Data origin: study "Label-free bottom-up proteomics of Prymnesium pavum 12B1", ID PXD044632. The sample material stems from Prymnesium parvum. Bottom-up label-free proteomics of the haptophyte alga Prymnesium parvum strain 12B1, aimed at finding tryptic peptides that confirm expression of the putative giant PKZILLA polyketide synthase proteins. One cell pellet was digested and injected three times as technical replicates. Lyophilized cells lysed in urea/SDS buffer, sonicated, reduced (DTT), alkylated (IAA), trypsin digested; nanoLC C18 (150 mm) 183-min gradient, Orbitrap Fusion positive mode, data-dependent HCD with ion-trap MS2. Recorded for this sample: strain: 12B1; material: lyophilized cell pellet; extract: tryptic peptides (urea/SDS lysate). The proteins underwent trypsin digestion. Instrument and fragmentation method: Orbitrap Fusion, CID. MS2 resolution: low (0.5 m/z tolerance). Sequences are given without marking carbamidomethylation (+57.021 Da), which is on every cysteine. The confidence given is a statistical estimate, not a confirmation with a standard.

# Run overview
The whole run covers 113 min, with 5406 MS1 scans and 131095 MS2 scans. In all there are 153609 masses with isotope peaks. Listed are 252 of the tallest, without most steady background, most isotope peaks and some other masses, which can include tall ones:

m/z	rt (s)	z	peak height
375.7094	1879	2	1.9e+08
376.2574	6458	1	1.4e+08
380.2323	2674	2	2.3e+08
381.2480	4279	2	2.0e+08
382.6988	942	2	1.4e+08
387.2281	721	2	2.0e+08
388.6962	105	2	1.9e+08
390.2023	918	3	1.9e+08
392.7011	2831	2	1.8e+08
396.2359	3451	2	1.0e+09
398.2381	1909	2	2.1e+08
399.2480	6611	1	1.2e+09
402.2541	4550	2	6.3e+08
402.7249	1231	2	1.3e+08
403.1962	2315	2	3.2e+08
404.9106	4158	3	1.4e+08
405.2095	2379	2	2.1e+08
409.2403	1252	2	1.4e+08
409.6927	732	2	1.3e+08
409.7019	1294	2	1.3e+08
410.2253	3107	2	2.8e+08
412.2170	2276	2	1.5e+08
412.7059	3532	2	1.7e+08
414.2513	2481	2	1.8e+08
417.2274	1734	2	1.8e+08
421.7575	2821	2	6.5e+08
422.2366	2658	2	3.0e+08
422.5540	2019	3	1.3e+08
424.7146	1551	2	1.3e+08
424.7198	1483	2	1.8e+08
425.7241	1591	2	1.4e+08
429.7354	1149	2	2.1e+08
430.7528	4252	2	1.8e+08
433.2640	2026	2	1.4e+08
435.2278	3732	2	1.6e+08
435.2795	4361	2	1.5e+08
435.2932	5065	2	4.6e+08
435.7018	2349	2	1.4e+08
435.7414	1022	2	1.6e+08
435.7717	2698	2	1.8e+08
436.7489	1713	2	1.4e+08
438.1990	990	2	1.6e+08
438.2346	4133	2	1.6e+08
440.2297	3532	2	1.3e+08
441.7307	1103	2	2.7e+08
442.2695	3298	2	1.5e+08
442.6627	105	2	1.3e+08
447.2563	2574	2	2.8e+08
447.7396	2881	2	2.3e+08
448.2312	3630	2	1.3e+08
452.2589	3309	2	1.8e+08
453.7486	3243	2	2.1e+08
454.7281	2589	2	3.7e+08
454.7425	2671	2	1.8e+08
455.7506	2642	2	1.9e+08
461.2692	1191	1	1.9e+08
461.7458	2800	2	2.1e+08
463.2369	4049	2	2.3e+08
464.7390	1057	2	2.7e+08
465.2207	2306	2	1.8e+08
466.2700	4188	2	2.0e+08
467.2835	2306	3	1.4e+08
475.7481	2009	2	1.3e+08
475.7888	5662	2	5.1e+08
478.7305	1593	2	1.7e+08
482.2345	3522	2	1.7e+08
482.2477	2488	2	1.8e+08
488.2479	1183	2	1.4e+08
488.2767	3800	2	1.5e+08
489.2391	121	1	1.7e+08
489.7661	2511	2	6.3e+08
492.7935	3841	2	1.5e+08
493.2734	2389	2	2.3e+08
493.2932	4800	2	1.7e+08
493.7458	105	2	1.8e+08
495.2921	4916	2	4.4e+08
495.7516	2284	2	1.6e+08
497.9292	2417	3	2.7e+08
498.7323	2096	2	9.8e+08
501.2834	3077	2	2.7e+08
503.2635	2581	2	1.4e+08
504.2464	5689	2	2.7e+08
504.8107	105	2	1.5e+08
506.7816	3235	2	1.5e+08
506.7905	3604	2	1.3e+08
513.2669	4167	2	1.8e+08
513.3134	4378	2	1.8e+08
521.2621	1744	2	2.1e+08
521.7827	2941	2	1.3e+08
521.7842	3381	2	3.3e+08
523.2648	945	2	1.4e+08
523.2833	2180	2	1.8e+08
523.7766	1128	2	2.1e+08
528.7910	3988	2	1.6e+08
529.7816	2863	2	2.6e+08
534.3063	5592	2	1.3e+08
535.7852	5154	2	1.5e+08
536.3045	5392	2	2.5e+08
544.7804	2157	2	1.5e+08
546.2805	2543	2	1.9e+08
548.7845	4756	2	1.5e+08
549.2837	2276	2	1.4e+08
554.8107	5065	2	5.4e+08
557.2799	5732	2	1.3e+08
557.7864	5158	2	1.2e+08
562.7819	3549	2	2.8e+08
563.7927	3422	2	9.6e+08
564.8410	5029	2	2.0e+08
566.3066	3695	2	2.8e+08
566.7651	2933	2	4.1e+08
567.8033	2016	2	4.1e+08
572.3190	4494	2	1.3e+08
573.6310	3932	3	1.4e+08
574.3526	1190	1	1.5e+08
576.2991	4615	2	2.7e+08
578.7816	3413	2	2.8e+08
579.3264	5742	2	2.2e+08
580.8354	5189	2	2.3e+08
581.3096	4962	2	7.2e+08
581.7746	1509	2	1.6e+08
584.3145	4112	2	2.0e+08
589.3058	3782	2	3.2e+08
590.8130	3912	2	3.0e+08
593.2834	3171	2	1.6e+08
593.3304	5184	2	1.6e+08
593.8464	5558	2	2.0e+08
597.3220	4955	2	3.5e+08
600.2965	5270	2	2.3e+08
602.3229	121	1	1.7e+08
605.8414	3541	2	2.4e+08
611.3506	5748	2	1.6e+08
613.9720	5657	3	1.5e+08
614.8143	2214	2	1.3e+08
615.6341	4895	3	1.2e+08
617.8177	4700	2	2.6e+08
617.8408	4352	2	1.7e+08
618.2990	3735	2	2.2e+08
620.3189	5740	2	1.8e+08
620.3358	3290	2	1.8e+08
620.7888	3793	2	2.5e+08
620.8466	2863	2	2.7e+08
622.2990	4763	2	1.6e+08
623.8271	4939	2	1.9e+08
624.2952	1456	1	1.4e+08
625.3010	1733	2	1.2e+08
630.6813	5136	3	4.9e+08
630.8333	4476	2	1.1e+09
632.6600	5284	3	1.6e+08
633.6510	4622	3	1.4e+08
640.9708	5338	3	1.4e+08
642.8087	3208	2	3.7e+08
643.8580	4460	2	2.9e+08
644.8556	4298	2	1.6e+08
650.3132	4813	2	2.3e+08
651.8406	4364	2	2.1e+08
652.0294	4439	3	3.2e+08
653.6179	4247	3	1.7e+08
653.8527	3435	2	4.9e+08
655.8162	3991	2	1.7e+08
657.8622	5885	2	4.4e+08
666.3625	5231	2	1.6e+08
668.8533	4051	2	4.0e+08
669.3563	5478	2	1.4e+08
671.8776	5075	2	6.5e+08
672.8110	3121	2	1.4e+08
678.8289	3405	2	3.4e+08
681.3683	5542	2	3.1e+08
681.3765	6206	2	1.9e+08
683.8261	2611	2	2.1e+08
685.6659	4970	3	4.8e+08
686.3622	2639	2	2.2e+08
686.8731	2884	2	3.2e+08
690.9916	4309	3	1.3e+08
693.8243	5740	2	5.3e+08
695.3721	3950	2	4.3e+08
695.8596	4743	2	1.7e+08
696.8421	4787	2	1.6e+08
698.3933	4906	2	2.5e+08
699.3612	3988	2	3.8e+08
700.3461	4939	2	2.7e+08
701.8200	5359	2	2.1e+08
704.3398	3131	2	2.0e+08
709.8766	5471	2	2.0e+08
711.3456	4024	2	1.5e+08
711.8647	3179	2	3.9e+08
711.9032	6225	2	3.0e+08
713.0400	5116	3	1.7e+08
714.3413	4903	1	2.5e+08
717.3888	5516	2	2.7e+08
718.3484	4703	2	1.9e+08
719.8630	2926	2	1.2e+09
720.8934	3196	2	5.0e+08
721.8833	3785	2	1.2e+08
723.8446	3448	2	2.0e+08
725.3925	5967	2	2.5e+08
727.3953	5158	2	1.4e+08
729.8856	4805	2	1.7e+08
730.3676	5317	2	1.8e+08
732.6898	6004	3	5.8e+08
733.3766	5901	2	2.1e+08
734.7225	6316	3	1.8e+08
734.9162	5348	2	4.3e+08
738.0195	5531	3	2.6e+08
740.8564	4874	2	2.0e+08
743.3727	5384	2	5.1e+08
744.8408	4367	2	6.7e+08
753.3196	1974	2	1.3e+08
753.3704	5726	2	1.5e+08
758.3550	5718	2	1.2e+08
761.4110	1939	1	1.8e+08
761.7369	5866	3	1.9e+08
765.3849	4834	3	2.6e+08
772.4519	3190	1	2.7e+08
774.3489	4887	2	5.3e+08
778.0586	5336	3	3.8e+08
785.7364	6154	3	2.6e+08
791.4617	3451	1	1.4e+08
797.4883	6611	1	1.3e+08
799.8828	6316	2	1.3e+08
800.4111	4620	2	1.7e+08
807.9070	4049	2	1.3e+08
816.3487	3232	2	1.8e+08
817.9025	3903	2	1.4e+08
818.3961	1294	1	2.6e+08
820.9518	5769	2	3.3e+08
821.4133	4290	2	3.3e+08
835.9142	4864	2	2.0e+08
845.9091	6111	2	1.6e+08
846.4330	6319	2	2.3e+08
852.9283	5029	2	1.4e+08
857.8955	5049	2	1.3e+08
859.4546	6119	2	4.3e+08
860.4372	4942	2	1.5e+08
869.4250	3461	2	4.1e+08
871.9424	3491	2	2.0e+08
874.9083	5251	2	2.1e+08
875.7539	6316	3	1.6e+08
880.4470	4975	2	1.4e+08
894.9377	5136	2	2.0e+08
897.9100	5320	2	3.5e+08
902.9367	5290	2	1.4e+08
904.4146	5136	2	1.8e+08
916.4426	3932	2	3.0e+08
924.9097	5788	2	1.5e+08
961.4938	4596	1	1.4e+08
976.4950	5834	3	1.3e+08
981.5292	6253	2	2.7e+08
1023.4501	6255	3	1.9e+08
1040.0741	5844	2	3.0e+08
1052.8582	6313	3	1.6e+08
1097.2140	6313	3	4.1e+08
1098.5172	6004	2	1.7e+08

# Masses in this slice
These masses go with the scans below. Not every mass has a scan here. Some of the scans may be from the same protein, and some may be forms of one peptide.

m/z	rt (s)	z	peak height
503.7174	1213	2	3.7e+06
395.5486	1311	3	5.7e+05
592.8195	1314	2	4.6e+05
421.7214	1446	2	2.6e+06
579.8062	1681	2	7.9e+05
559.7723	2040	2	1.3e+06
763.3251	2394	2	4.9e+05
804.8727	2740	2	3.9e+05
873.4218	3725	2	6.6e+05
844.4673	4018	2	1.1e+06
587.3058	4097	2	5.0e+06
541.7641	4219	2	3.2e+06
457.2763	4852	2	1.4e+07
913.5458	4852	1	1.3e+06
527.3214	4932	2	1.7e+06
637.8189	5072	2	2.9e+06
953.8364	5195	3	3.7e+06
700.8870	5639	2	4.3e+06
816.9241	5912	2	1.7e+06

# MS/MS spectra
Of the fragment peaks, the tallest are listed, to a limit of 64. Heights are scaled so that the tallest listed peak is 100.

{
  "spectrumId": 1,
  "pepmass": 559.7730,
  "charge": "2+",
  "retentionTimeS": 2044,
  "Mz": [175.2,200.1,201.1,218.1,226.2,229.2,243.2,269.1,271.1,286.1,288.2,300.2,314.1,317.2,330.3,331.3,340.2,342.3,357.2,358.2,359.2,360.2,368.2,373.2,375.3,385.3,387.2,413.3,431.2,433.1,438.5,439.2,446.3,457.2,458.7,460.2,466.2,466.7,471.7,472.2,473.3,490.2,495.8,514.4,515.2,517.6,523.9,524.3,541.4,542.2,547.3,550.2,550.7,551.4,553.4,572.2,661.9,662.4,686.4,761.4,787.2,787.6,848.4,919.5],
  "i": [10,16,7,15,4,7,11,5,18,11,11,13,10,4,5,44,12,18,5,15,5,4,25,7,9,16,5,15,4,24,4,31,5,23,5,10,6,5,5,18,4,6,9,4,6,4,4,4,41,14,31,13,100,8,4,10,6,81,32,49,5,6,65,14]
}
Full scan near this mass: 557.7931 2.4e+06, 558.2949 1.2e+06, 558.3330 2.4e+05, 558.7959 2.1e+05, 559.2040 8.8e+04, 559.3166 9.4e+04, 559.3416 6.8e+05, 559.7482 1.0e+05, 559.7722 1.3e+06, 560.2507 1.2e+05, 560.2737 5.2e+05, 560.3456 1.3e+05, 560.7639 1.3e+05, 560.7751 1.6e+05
Proposed peptide: AGAASVDGDSLR
Confidence: 99%
Protein: Mannosylglycerate hydrolase MGH1-like glycoside hydrolase domain-containing protein (AB1Y20_011230, A0AB34INP6)
Marked peaks:
y1 +R	175.2
y2 +L	288.2
y3 +S	375.3
y4 +D	490.2
y5 +G	547.3
y6 +D	662.4
y7 +V	761.4
y8 +S	848.4
y9 +A	919.5
y9++	460.2
y10++ +A	495.8
y11++ +G	524.3
b3 +AGA	200.1
b4 +A	271.1
b5 +S	358.2
b6 +V	457.2
b7 +D	572.2
y3-H2O	357.2
y4-H2O	472.2
b5-H2O	340.2
b6-H2O	439.2
a4	243.2
a5	330.3
precursor-H2O++	550.7

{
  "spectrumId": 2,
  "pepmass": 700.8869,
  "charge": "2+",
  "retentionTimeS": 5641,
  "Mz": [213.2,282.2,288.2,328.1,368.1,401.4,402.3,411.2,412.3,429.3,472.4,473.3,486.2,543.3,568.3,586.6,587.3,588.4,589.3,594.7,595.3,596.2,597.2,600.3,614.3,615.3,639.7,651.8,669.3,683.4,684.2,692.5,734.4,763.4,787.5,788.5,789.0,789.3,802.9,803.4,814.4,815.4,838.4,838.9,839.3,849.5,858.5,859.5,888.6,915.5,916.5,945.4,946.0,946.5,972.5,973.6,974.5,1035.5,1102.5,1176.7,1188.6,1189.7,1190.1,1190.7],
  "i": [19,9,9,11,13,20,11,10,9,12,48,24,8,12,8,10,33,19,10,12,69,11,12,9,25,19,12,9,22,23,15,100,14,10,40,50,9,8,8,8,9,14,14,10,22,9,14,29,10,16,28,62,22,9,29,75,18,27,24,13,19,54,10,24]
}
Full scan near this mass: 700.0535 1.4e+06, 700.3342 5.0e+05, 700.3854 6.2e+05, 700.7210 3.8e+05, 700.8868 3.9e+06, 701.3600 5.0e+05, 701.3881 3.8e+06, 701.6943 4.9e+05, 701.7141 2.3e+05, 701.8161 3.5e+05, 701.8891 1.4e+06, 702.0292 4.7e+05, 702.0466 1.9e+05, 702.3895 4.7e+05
Proposed peptide: VLSEGGASLDALLR
Confidence: 99%
Protein: Chorismate synthase (AB1Y20_021024, A0AB34JKC2)
Marked peaks:
y2 +LR	288.2
y3 +L	401.4
y4 +A	472.4
y5 +D	587.3
y7 +SL	787.5
y8 +A	858.5
y9 +G	915.5
y10 +G	972.5
y12 +SE	1188.6
y12++	595.3
b2 +VL	213.2
b4 +SE	429.3
b5 +G	486.2
b6 +G	543.3
b7 +A	614.3
b9 +SL	814.4
b3-H2O	282.2
b4-H2O	411.2
y6-NH3 or b8-H2O	683.4

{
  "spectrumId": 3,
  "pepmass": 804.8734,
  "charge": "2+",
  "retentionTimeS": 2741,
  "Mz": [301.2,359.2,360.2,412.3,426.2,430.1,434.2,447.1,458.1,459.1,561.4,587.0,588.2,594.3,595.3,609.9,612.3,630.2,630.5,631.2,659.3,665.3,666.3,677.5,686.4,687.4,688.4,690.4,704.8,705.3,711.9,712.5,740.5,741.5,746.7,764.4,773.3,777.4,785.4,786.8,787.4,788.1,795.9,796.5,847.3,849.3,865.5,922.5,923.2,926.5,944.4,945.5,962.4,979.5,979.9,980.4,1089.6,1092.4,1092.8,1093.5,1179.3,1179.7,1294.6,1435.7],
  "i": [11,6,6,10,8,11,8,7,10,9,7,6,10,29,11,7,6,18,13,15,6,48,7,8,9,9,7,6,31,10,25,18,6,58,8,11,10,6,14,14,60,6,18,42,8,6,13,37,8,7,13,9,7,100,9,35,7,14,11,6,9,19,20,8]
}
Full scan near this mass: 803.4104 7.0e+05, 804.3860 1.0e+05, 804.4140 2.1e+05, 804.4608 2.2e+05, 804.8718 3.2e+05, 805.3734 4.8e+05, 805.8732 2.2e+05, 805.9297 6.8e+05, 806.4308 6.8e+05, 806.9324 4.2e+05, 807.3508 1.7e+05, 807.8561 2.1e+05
Proposed peptide: ADKDSIGGTVACVCR
Confidence: 99%
Protein: Chorismate synthase (AB1Y20_021024, A0AB34JKC2)
Marked peaks:
y3 +VCR	434.2
y4 +C	594.3
y5 +A	665.3
y6 +V	764.4
y7 +T	865.5
y8 +G	922.5
y9 +G	979.5
y10 +I	1092.4
y11 +S	1179.7
y12 +D	1294.6
y13++ +K	711.9
b4	430.1
b6 +SI	630.5
b7 +G	687.4
b10 +GTV	944.4
y7-H2O	847.3
y9-NH3	962.4
b4-H2O	412.3
b6-H2O	612.3
b10-H2O	926.5
a7	659.3
precursor-H2O++	795.9
y4 13C	595.3
y5 13C	666.3
b10 13C	945.5

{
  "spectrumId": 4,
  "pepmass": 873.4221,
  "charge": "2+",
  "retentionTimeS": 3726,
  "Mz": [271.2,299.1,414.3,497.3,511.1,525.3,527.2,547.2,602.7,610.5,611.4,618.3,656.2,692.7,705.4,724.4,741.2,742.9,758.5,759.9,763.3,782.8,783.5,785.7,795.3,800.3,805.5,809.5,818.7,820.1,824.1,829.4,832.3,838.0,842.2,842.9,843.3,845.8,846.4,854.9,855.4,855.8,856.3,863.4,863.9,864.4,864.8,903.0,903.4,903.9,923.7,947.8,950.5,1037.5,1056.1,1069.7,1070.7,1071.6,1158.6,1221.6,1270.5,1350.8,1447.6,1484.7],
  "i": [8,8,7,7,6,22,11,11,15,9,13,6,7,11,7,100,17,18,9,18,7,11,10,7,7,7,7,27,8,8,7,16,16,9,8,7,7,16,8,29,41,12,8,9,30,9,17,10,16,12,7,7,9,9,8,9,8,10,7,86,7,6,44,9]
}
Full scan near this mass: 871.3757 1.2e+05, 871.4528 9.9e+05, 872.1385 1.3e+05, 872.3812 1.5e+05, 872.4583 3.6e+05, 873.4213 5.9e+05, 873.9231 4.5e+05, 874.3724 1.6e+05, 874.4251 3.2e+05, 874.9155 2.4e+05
Proposed peptide: VGAAPEPSSSTSGAWSVR
Confidence: 99%
Protein: NnrU domain-containing protein (AB1Y20_009191, A0AB34JZZ5)
Marked peaks:
y4	547.2
y5 +A	618.3
y8 +TSG	863.4
y9 +S	950.5
y10 +S	1037.5
y12 +PS	1221.6
y12++	611.4
y13 +E	1350.8
y14 +P	1447.6
y14++	724.4
y15++ +A	759.9
y16++ +A	795.3
y17++ +G	824.1
b4	299.1
b6 +PE	525.3
b12	1071.6
y8-NH3	846.4
a4	271.2
a6	497.3
a10	855.4
precursor-H2O++	863.9

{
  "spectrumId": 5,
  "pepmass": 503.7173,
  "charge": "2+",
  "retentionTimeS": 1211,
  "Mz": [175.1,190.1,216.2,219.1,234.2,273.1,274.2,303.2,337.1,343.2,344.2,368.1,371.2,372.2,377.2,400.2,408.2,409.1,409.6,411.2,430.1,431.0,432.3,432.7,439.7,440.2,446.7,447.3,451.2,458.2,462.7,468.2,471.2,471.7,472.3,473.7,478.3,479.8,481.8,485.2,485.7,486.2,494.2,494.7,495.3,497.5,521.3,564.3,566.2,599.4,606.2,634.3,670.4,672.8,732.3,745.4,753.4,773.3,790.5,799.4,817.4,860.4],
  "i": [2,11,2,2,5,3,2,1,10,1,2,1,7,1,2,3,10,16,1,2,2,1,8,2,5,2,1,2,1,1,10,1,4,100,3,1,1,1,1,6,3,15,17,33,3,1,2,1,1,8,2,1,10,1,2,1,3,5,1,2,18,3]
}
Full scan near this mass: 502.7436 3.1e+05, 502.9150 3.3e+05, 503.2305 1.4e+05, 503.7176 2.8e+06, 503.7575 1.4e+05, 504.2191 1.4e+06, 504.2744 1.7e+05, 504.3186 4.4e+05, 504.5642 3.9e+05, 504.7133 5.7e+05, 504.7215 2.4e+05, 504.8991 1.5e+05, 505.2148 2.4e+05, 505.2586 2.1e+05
Proposed peptide: (+42.01)-M(+15.99)M(+15.99)ALDHSK
Confidence: 99%
Protein: Uncharacterized protein (AB1Y20_021633, A0AB34JK11)
Marked peaks:
y2 +SK	234.2
y3 +H	371.2
y4 +D	486.2
y5 +L	599.4
y6 +A	670.4
y7 +M(+15.99)	817.4
y7++	409.1
b1 +(+42.01)-M(+15.99)	190.1
b2 +M(+15.99)	337.1
b3 +A	408.2
b6 +LDH	773.3
b7 +S	860.4
y7-H2O++	400.2
precursor-H2O++	494.7
y3 13C	372.2

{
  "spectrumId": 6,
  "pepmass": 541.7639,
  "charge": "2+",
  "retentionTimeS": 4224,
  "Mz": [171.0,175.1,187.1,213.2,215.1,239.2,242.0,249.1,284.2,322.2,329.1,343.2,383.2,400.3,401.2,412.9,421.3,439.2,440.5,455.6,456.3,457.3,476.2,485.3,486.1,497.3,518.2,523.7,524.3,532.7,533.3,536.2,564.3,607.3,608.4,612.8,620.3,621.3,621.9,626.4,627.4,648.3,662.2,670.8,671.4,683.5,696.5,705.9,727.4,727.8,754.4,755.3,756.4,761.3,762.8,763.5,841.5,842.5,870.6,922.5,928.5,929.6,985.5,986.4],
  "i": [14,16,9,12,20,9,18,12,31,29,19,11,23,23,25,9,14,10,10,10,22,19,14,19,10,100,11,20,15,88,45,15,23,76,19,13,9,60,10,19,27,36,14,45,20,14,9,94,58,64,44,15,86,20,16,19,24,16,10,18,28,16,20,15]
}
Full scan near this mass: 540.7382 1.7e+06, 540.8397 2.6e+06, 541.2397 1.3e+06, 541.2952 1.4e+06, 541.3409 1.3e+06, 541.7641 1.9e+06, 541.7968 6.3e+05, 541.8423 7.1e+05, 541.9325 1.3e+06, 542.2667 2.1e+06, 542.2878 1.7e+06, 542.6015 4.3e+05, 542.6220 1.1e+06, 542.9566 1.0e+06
Proposed peptide: PGSSFGEVFR
Confidence: 99%
Protein: Chorismate synthase (AB1Y20_021024, A0AB34JKC2)
Marked peaks:
y1 +R	175.1
y2 +F	322.2
y3 +V	421.3
y5 +GE	607.3
y6 +F	754.4
y7 +S	841.5
y8 +S	928.5
y9 +G	985.5
b3 +PGS	242.0
b4 +S	329.1
b5 +F	476.2
b8 +GEV	761.3
precursor-H2O++	532.7
y5 13C	608.4
y6 13C	755.3
y7 13C	842.5
y8 13C	929.6
y9 13C	986.4

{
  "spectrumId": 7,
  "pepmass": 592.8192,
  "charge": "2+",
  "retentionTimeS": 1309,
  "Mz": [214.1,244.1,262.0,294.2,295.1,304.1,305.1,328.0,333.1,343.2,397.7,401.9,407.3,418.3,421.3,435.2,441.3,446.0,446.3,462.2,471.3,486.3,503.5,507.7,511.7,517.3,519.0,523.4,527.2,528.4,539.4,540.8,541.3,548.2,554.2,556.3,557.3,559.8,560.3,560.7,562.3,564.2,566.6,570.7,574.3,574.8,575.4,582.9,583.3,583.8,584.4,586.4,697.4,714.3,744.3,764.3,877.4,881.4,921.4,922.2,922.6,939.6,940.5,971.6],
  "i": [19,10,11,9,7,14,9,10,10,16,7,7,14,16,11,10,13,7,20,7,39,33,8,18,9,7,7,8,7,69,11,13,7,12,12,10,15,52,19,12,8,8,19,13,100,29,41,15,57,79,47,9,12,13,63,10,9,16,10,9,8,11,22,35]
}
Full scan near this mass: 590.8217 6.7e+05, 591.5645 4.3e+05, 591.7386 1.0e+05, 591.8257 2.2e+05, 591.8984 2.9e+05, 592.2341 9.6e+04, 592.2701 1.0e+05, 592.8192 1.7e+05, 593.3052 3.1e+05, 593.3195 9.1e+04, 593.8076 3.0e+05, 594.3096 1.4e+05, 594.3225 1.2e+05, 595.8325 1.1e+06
Proposed peptide: NVNISADKPAR
Confidence: 99%
Protein: Uncharacterized protein (AB1Y20_011202, A0AB34IPS1)
Marked peaks:
y3 +PAR	343.2
y4 +K	471.3
y5 +D	586.4
y7 +SA	744.3
y9 +NI	971.6
y9++	486.3
b2 +NV	214.1
b3 +N	328.0
b4 +I	441.3
b5 +S	528.4
b7 +AD	714.3
b9 +KP	939.6
b9-H2O	921.4
precursor-H2O++	583.8

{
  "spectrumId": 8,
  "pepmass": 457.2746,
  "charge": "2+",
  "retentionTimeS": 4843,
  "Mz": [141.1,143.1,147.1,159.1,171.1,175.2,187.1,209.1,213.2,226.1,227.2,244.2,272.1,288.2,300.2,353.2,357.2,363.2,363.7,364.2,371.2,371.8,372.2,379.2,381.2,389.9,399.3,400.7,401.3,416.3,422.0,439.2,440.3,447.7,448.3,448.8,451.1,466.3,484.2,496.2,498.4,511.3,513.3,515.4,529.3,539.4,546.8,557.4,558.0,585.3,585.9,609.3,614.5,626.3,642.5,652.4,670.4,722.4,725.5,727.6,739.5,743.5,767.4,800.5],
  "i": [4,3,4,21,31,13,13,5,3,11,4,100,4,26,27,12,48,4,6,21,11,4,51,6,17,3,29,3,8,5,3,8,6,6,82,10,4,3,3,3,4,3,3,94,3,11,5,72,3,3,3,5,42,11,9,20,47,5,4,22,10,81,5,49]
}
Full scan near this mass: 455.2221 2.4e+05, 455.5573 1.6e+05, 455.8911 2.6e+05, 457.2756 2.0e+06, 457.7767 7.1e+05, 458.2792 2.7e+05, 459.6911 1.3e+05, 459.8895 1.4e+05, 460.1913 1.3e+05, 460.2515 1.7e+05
Proposed peptide: ADLVNILR
Confidence: 99%
Protein: Isopentenyl-diphosphate delta-isomerase (AB1Y20_008663, A0AB34IUI3)
Marked peaks:
y1 +R	175.2
y2 +L	288.2
y3 +I	401.3
y4 +N	515.4
y5 +V	614.5
y6 +L	727.6
y6++	364.2
b2 +AD	187.1
b3 +L	300.2
b4 +V	399.3
b5 +N	513.3
b6 +I	626.3
b7 +L	739.5
y4-NH3	498.4
b4-H2O	381.2
b5-NH3	496.2
b6-NH3	609.3
b7-NH3	722.4
a2	159.1
precursor-H2O++	448.3

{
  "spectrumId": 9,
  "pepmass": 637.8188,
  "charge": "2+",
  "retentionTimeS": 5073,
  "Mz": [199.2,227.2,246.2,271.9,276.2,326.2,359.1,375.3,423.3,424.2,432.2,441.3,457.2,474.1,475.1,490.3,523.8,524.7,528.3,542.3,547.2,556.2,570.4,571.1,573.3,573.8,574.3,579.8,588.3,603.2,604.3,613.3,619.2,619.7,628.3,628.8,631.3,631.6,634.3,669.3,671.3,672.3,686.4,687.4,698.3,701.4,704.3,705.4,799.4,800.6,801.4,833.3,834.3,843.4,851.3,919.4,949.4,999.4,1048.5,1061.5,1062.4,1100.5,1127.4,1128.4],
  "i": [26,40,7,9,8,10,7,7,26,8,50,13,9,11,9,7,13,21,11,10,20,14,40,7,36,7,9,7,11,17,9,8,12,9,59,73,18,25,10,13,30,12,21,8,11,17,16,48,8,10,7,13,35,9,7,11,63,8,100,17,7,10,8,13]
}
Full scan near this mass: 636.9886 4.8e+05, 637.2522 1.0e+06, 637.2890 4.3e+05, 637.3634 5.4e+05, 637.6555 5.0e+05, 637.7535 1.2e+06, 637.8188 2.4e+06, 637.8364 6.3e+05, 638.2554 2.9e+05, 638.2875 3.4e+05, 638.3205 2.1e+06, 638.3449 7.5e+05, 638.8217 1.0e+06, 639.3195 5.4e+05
Proposed peptide: LLVDEASDWAR
Confidence: 99%
Protein: Uncharacterized protein (AB1Y20_008446, A0AB34IQI5)
Marked peaks:
y2 +AR	246.2
y3 +W	432.2
y4 +D	547.2
y5 +S	634.3
y6 +A	705.4
y7 +E	834.3
y8 +D	949.4
y9 +V	1048.5
y9++	524.7
b2 +LL	227.2
b3 +V	326.2
b4 +D	441.3
b5 +E	570.4
b8 +ASD	843.4
b10 +WA	1100.5
b4-H2O	423.3
a2	199.2
a6	613.3
precursor-H2O++	628.8
b4-H2O 13C	424.2

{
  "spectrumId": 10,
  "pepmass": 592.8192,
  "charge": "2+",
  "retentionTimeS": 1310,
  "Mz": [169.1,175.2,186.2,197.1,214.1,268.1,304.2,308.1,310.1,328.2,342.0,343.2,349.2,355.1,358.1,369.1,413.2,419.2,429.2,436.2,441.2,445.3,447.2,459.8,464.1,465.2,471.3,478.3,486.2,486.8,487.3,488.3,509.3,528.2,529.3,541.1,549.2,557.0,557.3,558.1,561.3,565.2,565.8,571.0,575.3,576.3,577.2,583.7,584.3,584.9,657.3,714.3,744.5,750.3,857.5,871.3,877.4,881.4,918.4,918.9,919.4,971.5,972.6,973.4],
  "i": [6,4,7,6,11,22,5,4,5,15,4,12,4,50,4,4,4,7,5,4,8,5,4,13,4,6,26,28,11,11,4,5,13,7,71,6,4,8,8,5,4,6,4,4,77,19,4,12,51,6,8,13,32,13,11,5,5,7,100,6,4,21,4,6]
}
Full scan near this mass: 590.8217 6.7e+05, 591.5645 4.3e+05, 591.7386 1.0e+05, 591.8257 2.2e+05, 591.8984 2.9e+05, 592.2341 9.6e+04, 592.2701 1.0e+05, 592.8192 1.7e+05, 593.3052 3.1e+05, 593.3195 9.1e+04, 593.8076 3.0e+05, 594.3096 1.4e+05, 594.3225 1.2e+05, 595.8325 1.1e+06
Same precursor as scan 7 and at about the same time. Recurring here: scan 7's b4, b5, b7, y3, y4, y7, y9 and y9++.
Proposed peptide: NVNISADKPAR
Confidence: 99%
Protein: Uncharacterized protein (AB1Y20_011202, A0AB34IPS1)
Marked peaks:
y1 +R	175.2
y3 +PA	343.2
y4 +K	471.3
y6 +AD	657.3
y7 +S	744.5
y8 +I	857.5
y8++	429.2
y9 +N	971.5
y9++	486.2
b2 +NV	214.1
b3 +N	328.2
b4 +I	441.2
b5 +S	528.2
b7 +AD	714.3
b2-NH3	197.1
b3-H2O	310.1
a2	186.2
a4	413.2
precursor-H2O++	583.7
y9 13C	972.6

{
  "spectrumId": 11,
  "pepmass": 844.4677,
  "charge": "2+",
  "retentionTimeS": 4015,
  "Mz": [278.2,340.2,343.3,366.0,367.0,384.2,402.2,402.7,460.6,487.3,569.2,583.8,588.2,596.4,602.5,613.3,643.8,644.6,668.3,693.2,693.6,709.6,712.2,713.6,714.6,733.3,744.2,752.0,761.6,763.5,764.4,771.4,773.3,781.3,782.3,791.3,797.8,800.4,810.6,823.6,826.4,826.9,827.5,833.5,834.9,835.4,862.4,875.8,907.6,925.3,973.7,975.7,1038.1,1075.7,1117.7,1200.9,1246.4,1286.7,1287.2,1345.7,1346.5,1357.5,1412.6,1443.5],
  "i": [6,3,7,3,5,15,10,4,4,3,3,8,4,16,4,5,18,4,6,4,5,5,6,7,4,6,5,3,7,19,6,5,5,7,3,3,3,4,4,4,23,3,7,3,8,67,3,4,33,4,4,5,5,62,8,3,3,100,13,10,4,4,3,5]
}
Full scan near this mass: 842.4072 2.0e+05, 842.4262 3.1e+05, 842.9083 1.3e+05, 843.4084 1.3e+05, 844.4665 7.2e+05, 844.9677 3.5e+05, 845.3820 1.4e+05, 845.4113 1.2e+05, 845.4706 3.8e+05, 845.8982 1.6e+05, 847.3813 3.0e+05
Proposed peptide: QTTAPNPAPTLGPVPVK
Confidence: 99%
Protein: Calcyclin-binding protein (AB1Y20_019200, A0AB34JTZ1)
Marked peaks:
y3 +PVK	343.3
y6 +GPV	596.4
y8 +TL	810.6
y9 +P	907.6
y11 +PA	1075.7
y13 +PN	1286.7
y13++	643.8
b4	402.2
b6 +PN	613.3
b8 +PA	781.3
b14	1345.7
b4-H2O	384.2
b7-NH3	693.2
b8-H2O	763.5
precursor-H2O++	835.4
b8 13C	782.3
b14 13C	1346.5

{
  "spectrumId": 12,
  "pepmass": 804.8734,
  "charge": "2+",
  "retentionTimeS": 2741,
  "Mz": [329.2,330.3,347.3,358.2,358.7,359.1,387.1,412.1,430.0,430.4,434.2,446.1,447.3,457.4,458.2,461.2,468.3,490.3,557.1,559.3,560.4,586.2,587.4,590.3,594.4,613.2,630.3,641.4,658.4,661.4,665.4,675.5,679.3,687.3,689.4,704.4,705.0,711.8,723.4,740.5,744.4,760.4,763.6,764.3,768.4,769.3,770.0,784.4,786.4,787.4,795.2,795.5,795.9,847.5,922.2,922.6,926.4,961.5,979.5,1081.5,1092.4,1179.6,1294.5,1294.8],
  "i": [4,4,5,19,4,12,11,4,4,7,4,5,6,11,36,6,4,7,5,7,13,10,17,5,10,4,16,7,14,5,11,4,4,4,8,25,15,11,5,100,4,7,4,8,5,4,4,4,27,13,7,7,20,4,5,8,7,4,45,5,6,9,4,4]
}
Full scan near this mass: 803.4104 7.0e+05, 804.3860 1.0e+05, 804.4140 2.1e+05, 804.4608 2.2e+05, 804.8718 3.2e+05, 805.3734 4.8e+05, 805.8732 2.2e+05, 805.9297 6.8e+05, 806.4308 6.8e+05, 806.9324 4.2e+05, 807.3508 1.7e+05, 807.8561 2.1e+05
The same precursor as scan 3 and at about the same time. The peaks in common include scan 3's y5, y6, y8, y9, y10, y11, y12 and y13++.
Proposed peptide: ADKDSIGGTVACVCR
Confidence: 99%
Protein: Chorismate synthase (AB1Y20_021024, A0AB34JKC2)
Marked peaks:
y3 +VCR	434.2
y4 +C	594.4
y5 +A	665.4
y6 +V	764.3
y8 +GT	922.6
y9 +G	979.5
y9++	490.3
y10 +I	1092.4
y11 +S	1179.6
y12 +D	1294.8
y13++ +K	711.8
b4	430.4
b6 +SI	630.3
b7 +G	687.3
b8 +G	744.4
y7-H2O	847.5
y9-H2O	961.5
b6-NH3	613.2
b10-H2O	926.4
precursor-H2O++	795.9

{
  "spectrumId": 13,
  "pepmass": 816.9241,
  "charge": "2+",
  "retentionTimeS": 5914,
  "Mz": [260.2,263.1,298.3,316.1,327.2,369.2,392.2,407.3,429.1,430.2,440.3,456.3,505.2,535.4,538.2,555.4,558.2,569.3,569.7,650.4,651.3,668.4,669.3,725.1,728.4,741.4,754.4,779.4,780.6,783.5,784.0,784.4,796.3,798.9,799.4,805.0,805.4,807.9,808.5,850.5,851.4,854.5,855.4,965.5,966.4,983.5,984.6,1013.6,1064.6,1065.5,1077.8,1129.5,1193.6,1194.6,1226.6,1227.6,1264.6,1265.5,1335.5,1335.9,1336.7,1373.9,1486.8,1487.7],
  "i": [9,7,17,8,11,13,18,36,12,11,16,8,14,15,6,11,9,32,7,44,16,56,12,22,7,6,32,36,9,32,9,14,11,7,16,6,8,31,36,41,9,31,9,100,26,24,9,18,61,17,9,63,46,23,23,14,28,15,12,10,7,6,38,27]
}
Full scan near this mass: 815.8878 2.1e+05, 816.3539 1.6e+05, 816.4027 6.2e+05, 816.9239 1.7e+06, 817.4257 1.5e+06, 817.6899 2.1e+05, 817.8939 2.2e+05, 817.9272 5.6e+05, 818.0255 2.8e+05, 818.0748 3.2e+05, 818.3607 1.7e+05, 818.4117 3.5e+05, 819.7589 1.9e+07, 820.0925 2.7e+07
Proposed peptide: ALIAAEVDAEDQFLK
Confidence: 99%
Protein: Chorismate synthase (AB1Y20_021024, A0AB34JKC2)
Marked peaks:
y2 +LK	260.2
y3 +F	407.3
y4 +Q	535.4
y5 +D	650.4
y6 +E	779.4
y7 +A	850.5
y8 +D	965.5
y9 +V	1064.6
y10 +E	1193.6
y11 +A	1264.6
y12 +A	1335.5
y13++ +I	725.1
b3 +ALI	298.3
b4 +A	369.2
b5 +A	440.3
b6 +E	569.3
b7 +V	668.4
b8 +D	783.5
b9 +A	854.5
b10 +E	983.5
b12 +DQ	1226.6
b14 +FL	1486.8
precursor-H2O++	807.9
y5 13C	651.3
b7 13C	669.3
y6 13C	780.6
y7 13C	851.4
b9 13C	855.4
y8 13C	966.4
b10 13C	984.6
y9 13C	1065.5
y10 13C	1194.6
b12 13C	1227.6
y11 13C	1265.5
b14 13C	1487.7

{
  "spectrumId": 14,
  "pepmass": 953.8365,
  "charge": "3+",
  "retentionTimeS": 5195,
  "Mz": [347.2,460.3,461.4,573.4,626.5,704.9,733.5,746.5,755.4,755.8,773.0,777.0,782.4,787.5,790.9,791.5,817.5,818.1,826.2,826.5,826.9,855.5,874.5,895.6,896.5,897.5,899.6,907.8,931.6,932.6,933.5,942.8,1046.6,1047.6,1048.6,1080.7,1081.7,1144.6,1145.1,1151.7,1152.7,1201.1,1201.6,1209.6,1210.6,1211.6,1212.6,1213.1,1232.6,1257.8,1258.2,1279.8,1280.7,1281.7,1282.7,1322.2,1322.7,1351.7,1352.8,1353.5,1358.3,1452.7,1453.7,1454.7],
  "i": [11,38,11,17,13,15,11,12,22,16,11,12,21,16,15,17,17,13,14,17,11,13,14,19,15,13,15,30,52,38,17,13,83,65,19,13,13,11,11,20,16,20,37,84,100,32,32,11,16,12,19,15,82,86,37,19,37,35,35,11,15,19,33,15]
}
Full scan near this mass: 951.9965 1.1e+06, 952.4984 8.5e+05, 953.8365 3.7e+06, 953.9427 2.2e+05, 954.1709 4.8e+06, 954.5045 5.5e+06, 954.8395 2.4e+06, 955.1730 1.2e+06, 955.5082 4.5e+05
Proposed peptide: VAVKPVSTIGQAQQTAAYDGSDVILEAK
Confidence: 99%
Protein: Chorismate synthase (AB1Y20_021024, A0AB34JKC2)
Marked peaks:
y3 +EAK	347.2
y4 +L	460.3
y5 +I	573.4
y7 +DV	787.5
y8 +S	874.5
y9 +G	931.6
y10 +D	1046.6
y11 +Y	1209.6
y12 +A	1280.7
y13 +A	1351.7
y14 +T	1452.7
b9	895.6
b11 +GQ	1080.7
b12 +A	1151.7
b13 +Q	1279.8
b17++	826.2
b18++ +Y	907.8
b24++	1201.1
b26++ +LE	1322.2
y15++ or b16++	790.9
y4 13C	461.4
y9 13C	932.6
y10 13C	1047.6
b12 13C	1152.7
y13 13C	1352.8

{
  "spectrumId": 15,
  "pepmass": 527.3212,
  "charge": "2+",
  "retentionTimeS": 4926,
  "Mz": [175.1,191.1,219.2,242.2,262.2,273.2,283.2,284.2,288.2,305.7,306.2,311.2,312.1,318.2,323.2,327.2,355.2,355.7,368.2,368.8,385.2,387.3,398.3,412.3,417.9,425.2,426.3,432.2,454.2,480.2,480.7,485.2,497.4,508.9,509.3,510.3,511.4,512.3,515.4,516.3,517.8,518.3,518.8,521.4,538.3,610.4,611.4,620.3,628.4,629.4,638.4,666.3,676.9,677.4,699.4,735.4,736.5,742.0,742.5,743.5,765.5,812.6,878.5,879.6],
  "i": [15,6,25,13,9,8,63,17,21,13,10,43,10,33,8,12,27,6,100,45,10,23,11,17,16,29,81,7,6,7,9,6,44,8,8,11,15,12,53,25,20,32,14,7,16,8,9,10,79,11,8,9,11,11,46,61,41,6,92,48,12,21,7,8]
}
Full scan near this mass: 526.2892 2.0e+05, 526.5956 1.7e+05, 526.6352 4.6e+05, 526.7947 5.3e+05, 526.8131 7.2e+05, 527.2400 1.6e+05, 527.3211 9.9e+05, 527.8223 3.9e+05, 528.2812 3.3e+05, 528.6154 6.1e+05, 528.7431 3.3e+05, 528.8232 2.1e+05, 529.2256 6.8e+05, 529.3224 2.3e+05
Proposed peptide: AGILAVPGISR
Confidence: 90%
Protein: GMP synthase (glutamine-hydrolyzing) (AB1Y20_015464, A0AB34K0I9)
Marked peaks:
y1 +R	175.1
y2 +S	262.2
y4 +GI	432.2
y6 +VP	628.4
y7 +A	699.4
y8 +L	812.6
b3 +AGI	242.2
b4 +L	355.2
b5 +A	426.3
b10	879.6
y6-H2O	610.4
y6-NH3	611.4
a4	327.2
precursor-H2O++	518.3
y6 13C	629.4

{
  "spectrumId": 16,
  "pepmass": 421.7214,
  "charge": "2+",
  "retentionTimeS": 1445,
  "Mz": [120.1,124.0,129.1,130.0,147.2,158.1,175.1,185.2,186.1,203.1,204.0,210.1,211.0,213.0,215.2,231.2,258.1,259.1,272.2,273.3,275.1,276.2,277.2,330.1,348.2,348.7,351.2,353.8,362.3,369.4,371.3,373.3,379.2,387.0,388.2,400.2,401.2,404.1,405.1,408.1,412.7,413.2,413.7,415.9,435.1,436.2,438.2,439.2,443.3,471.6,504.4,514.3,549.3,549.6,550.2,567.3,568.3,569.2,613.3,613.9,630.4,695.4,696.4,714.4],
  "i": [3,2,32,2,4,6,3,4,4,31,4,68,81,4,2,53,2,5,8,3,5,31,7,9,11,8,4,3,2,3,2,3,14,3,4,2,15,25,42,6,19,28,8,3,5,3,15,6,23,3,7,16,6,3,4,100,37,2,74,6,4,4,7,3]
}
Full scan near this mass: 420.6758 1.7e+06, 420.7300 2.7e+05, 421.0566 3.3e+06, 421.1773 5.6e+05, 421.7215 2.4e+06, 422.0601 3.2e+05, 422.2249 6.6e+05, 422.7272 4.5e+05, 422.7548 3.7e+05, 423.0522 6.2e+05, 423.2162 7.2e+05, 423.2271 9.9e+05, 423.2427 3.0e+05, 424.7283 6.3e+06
Proposed peptide: FKESFGK
Confidence: 90%
Close rivals: GAFYKEK - 5%
Marked peaks under the best match:
y1 +K	147.2
y3 +FG	351.2
y4 +S	438.2
y5 +E	567.3
y6 +K	695.4
y6++	348.2
b2 +FK	276.2
b3 +E	405.1
b6 +SFG	696.4
y1-H2O	129.1
y2-H2O	186.1
y5-H2O	549.3
b2-H2O	258.1
b2-NH3	259.1
b3-NH3	388.2
precursor-H2O++	412.7
y5 13C	568.3

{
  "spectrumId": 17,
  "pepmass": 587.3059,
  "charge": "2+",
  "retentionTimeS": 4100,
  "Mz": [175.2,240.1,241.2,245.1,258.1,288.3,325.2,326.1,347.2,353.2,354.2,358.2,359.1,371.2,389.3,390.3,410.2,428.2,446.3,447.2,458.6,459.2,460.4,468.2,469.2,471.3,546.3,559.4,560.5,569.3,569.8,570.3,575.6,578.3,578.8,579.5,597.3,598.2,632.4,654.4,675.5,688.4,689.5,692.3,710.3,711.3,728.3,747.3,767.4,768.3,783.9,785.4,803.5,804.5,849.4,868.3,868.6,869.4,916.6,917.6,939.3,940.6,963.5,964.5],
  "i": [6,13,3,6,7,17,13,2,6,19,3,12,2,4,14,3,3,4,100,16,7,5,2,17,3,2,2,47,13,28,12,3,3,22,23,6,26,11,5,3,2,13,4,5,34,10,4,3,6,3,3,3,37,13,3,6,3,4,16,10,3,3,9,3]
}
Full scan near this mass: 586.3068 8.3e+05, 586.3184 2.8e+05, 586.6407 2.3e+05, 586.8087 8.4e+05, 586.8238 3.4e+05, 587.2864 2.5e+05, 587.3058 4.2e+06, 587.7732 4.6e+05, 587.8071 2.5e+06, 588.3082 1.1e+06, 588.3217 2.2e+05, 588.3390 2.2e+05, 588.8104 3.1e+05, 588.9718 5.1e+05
Proposed peptide: EQIDELGTLR
Confidence: 99%
Protein: Chorismate synthase (AB1Y20_021024, A0AB34JKC2)
Marked peaks:
y1 +R	175.2
y2 +L	288.3
y3 +T	389.3
y4 +G	446.3
y5 +L	559.4
y6 +E	688.4
y7 +D	803.5
y8 +I	916.6
b2 +EQ	258.1
b3 +I	371.2
b6 +DEL	728.3
b2-H2O	240.1
b3-H2O	353.2
b4-H2O	468.2
b5-H2O	597.3
b6-H2O	710.3
b7-H2O	767.4
precursor-H2O++	578.3
y3 13C	390.3
y4 13C	447.2
y5 13C	560.5
y6 13C	689.5
y7 13C	804.5
y8 13C	917.6

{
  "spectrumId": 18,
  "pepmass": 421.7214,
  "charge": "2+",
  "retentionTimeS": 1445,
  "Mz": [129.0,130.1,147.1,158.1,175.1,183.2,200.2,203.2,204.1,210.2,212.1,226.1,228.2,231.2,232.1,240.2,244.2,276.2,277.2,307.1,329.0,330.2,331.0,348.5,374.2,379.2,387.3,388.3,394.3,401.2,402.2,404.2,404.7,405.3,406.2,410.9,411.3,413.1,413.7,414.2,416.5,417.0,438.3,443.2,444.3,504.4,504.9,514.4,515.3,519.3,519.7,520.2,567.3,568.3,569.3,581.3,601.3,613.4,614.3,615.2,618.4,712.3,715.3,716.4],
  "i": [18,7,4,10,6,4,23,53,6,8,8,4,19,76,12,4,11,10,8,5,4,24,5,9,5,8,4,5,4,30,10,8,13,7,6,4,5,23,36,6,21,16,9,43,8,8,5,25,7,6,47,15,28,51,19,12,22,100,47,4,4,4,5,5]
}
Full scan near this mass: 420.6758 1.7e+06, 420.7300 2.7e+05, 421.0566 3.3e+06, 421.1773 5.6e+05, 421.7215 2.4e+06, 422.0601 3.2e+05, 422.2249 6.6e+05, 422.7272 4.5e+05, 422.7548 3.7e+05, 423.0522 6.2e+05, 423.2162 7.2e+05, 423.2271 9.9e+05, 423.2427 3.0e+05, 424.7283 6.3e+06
Proposed peptide: GAFYKEK
Confidence: 60%
Close rivals: anything else - 40%
Protein: Isopentenyl-diphosphate delta-isomerase (AB1Y20_008663, A0AB34IUI3), if the peptide is right
Marked peaks:
y1 +K	147.1
y3 +KE	404.2
b2 +GA	129.0
y3-NH3	387.3
b3 or y2	276.2
y4 or b5	567.3

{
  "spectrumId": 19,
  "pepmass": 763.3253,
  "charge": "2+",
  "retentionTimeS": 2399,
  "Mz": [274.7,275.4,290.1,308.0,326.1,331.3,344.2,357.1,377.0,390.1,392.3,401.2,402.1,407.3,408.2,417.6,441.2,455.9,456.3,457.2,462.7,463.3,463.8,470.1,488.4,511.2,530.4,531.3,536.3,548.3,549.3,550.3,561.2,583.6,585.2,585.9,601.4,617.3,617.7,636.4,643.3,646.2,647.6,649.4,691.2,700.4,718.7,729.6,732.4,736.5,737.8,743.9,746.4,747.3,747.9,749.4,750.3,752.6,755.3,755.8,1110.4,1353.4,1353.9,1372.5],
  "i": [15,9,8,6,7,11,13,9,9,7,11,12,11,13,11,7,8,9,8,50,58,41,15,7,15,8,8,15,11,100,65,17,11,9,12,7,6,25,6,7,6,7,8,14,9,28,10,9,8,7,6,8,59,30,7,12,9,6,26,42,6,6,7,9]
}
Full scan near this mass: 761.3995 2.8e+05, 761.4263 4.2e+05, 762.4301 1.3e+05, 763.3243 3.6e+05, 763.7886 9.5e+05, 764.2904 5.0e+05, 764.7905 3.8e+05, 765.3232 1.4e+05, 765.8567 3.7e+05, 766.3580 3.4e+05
Proposed peptide: unknown

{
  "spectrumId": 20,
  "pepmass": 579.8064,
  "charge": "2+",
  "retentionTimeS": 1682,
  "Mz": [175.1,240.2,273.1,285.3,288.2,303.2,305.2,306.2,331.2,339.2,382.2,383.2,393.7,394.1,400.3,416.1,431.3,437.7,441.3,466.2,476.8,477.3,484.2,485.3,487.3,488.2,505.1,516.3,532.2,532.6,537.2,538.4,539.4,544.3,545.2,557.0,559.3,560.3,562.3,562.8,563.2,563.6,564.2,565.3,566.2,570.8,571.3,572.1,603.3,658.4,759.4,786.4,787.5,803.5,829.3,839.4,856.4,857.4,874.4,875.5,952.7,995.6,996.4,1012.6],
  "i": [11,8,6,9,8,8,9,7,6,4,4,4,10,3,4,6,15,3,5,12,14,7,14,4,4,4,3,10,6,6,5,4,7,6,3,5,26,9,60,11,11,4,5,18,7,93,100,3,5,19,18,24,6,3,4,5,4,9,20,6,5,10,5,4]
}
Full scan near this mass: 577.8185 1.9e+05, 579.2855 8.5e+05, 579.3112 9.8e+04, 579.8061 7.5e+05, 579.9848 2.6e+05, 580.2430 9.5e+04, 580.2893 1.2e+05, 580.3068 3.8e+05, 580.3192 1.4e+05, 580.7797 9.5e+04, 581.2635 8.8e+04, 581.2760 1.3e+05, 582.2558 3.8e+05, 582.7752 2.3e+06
Proposed peptide: QGVDTVQQGVK
Confidence: 99%
Protein: Glycolipid transfer protein domain-containing protein (AB1Y20_017291, A0AB34JK37)
Marked peaks:
y3 +GVK	303.2
y4 +Q	431.3
y5 +Q	559.3
y6 +V	658.4
y7 +T	759.4
y8 +D	874.4
y9++ +V	487.3
b4	400.3
y8-NH3	857.4
b4-H2O	382.2
b4-NH3	383.2
b5-NH3	484.2
b8-NH3	839.4
b10-NH3	995.6
b3 or y3-H2O	285.3
precursor-H2O++	570.8
b5-NH3 13C	485.3
y5 13C	560.3
y8 13C	875.5
b10-NH3 13C	996.4

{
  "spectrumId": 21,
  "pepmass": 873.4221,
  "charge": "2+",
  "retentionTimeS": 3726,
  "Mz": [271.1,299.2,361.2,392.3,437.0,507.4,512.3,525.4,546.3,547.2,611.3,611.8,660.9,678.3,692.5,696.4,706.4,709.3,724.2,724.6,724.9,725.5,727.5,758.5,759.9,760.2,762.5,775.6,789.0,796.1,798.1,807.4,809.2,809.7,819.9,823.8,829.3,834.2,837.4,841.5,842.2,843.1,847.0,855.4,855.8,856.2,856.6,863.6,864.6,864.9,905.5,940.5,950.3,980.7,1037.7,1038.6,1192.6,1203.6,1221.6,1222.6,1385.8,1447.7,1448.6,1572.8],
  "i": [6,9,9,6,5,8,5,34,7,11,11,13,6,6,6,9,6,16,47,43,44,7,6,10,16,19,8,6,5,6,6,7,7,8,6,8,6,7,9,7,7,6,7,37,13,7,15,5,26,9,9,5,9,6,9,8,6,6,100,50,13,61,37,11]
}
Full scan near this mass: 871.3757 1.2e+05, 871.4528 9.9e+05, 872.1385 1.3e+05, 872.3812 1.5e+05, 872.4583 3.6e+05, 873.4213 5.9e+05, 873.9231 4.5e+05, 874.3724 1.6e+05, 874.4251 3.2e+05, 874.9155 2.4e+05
The same precursor as scan 4 and at about the same time. Recurring here: scan 4's y8, y9, y10, y12, y12++, y14, y14++ and y15++.
Proposed peptide: VGAAPEPSSSTSGAWSVR
Confidence: 99%
Protein: NnrU domain-containing protein (AB1Y20_009191, A0AB34JZZ5)
Marked peaks:
y3 +SVR	361.2
y4 +W	547.2
y7 +SGA	762.5
y8 +T	863.6
y9 +S	950.3
y10 +S	1037.7
y12 +PS	1221.6
y12++	611.8
y14 +PE	1447.7
y14++	724.2
y15++ +A	760.2
b4	299.2
b6 +PE	525.4
b8 +PS	709.3
b15	1385.8
y12-H2O	1203.6
y16-NH3	1572.8
b6-H2O	507.4
a4	271.1
a10	855.4
precursor-H2O++	864.6
y12 13C	1222.6
y14 13C	1448.6

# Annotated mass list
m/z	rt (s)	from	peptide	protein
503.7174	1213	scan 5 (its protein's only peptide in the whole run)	(+42.01)-M(+15.99)M(+15.99)ALDHSK	Uncharacterized protein (A0AB34JK11) (rests on one peptide)
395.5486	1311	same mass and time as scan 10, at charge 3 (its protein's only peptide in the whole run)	NVNISADKPAR	Uncharacterized protein (A0AB34IPS1) (rests on one peptide)
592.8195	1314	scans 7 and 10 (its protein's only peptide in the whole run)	NVNISADKPAR	Uncharacterized protein (A0AB34IPS1) (rests on one peptide)
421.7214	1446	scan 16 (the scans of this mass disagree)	FKESFGK	-
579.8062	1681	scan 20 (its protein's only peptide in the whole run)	QGVDTVQQGVK	Glycolipid transfer protein domain-containing protein (A0AB34JK37) (rests on one peptide)
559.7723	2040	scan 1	AGAASVDGDSLR	Mannosylglycerate hydrolase MGH1-like glycoside hydrolase domain-containing protein (A0AB34INP6)
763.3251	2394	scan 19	unknown	-
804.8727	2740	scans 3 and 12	ADKDSIGGTVACVCR	Chorismate synthase (A0AB34JKC2)
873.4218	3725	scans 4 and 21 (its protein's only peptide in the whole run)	VGAAPEPSSSTSGAWSVR	NnrU domain-containing protein (A0AB34JZZ5) (rests on one peptide)
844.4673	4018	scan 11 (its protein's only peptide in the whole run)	QTTAPNPAPTLGPVPVK	Calcyclin-binding protein (A0AB34JTZ1) (rests on one peptide)
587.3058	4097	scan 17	EQIDELGTLR	Chorismate synthase (A0AB34JKC2)
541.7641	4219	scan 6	PGSSFGEVFR	Chorismate synthase (A0AB34JKC2)
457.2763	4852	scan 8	ADLVNILR	Isopentenyl-diphosphate delta-isomerase (A0AB34IUI3)
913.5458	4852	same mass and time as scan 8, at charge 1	ADLVNILR	Isopentenyl-diphosphate delta-isomerase (A0AB34IUI3)
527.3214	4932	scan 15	AGILAVPGISR	GMP synthase (glutamine-hydrolyzing) (A0AB34K0I9)
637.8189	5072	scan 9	LLVDEASDWAR	Uncharacterized protein (A0AB34IQI5)
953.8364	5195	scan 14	VAVKPVSTIGQAQQTAAYDGSDVILEAK	Chorismate synthase (A0AB34JKC2)
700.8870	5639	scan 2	VLSEGGASLDALLR	Chorismate synthase (A0AB34JKC2)
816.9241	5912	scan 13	ALIAAEVDAEDQFLK	Chorismate synthase (A0AB34JKC2)

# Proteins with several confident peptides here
- Scans 2, 3, 6, 12, 13, 14 and 17: 6 peptides of Chorismate synthase (AB1Y20_021024, A0AB34JKC2). These scans cover residues 2-11, 182-191, 210-238, 294-308 and 400-427 of its 493 residues.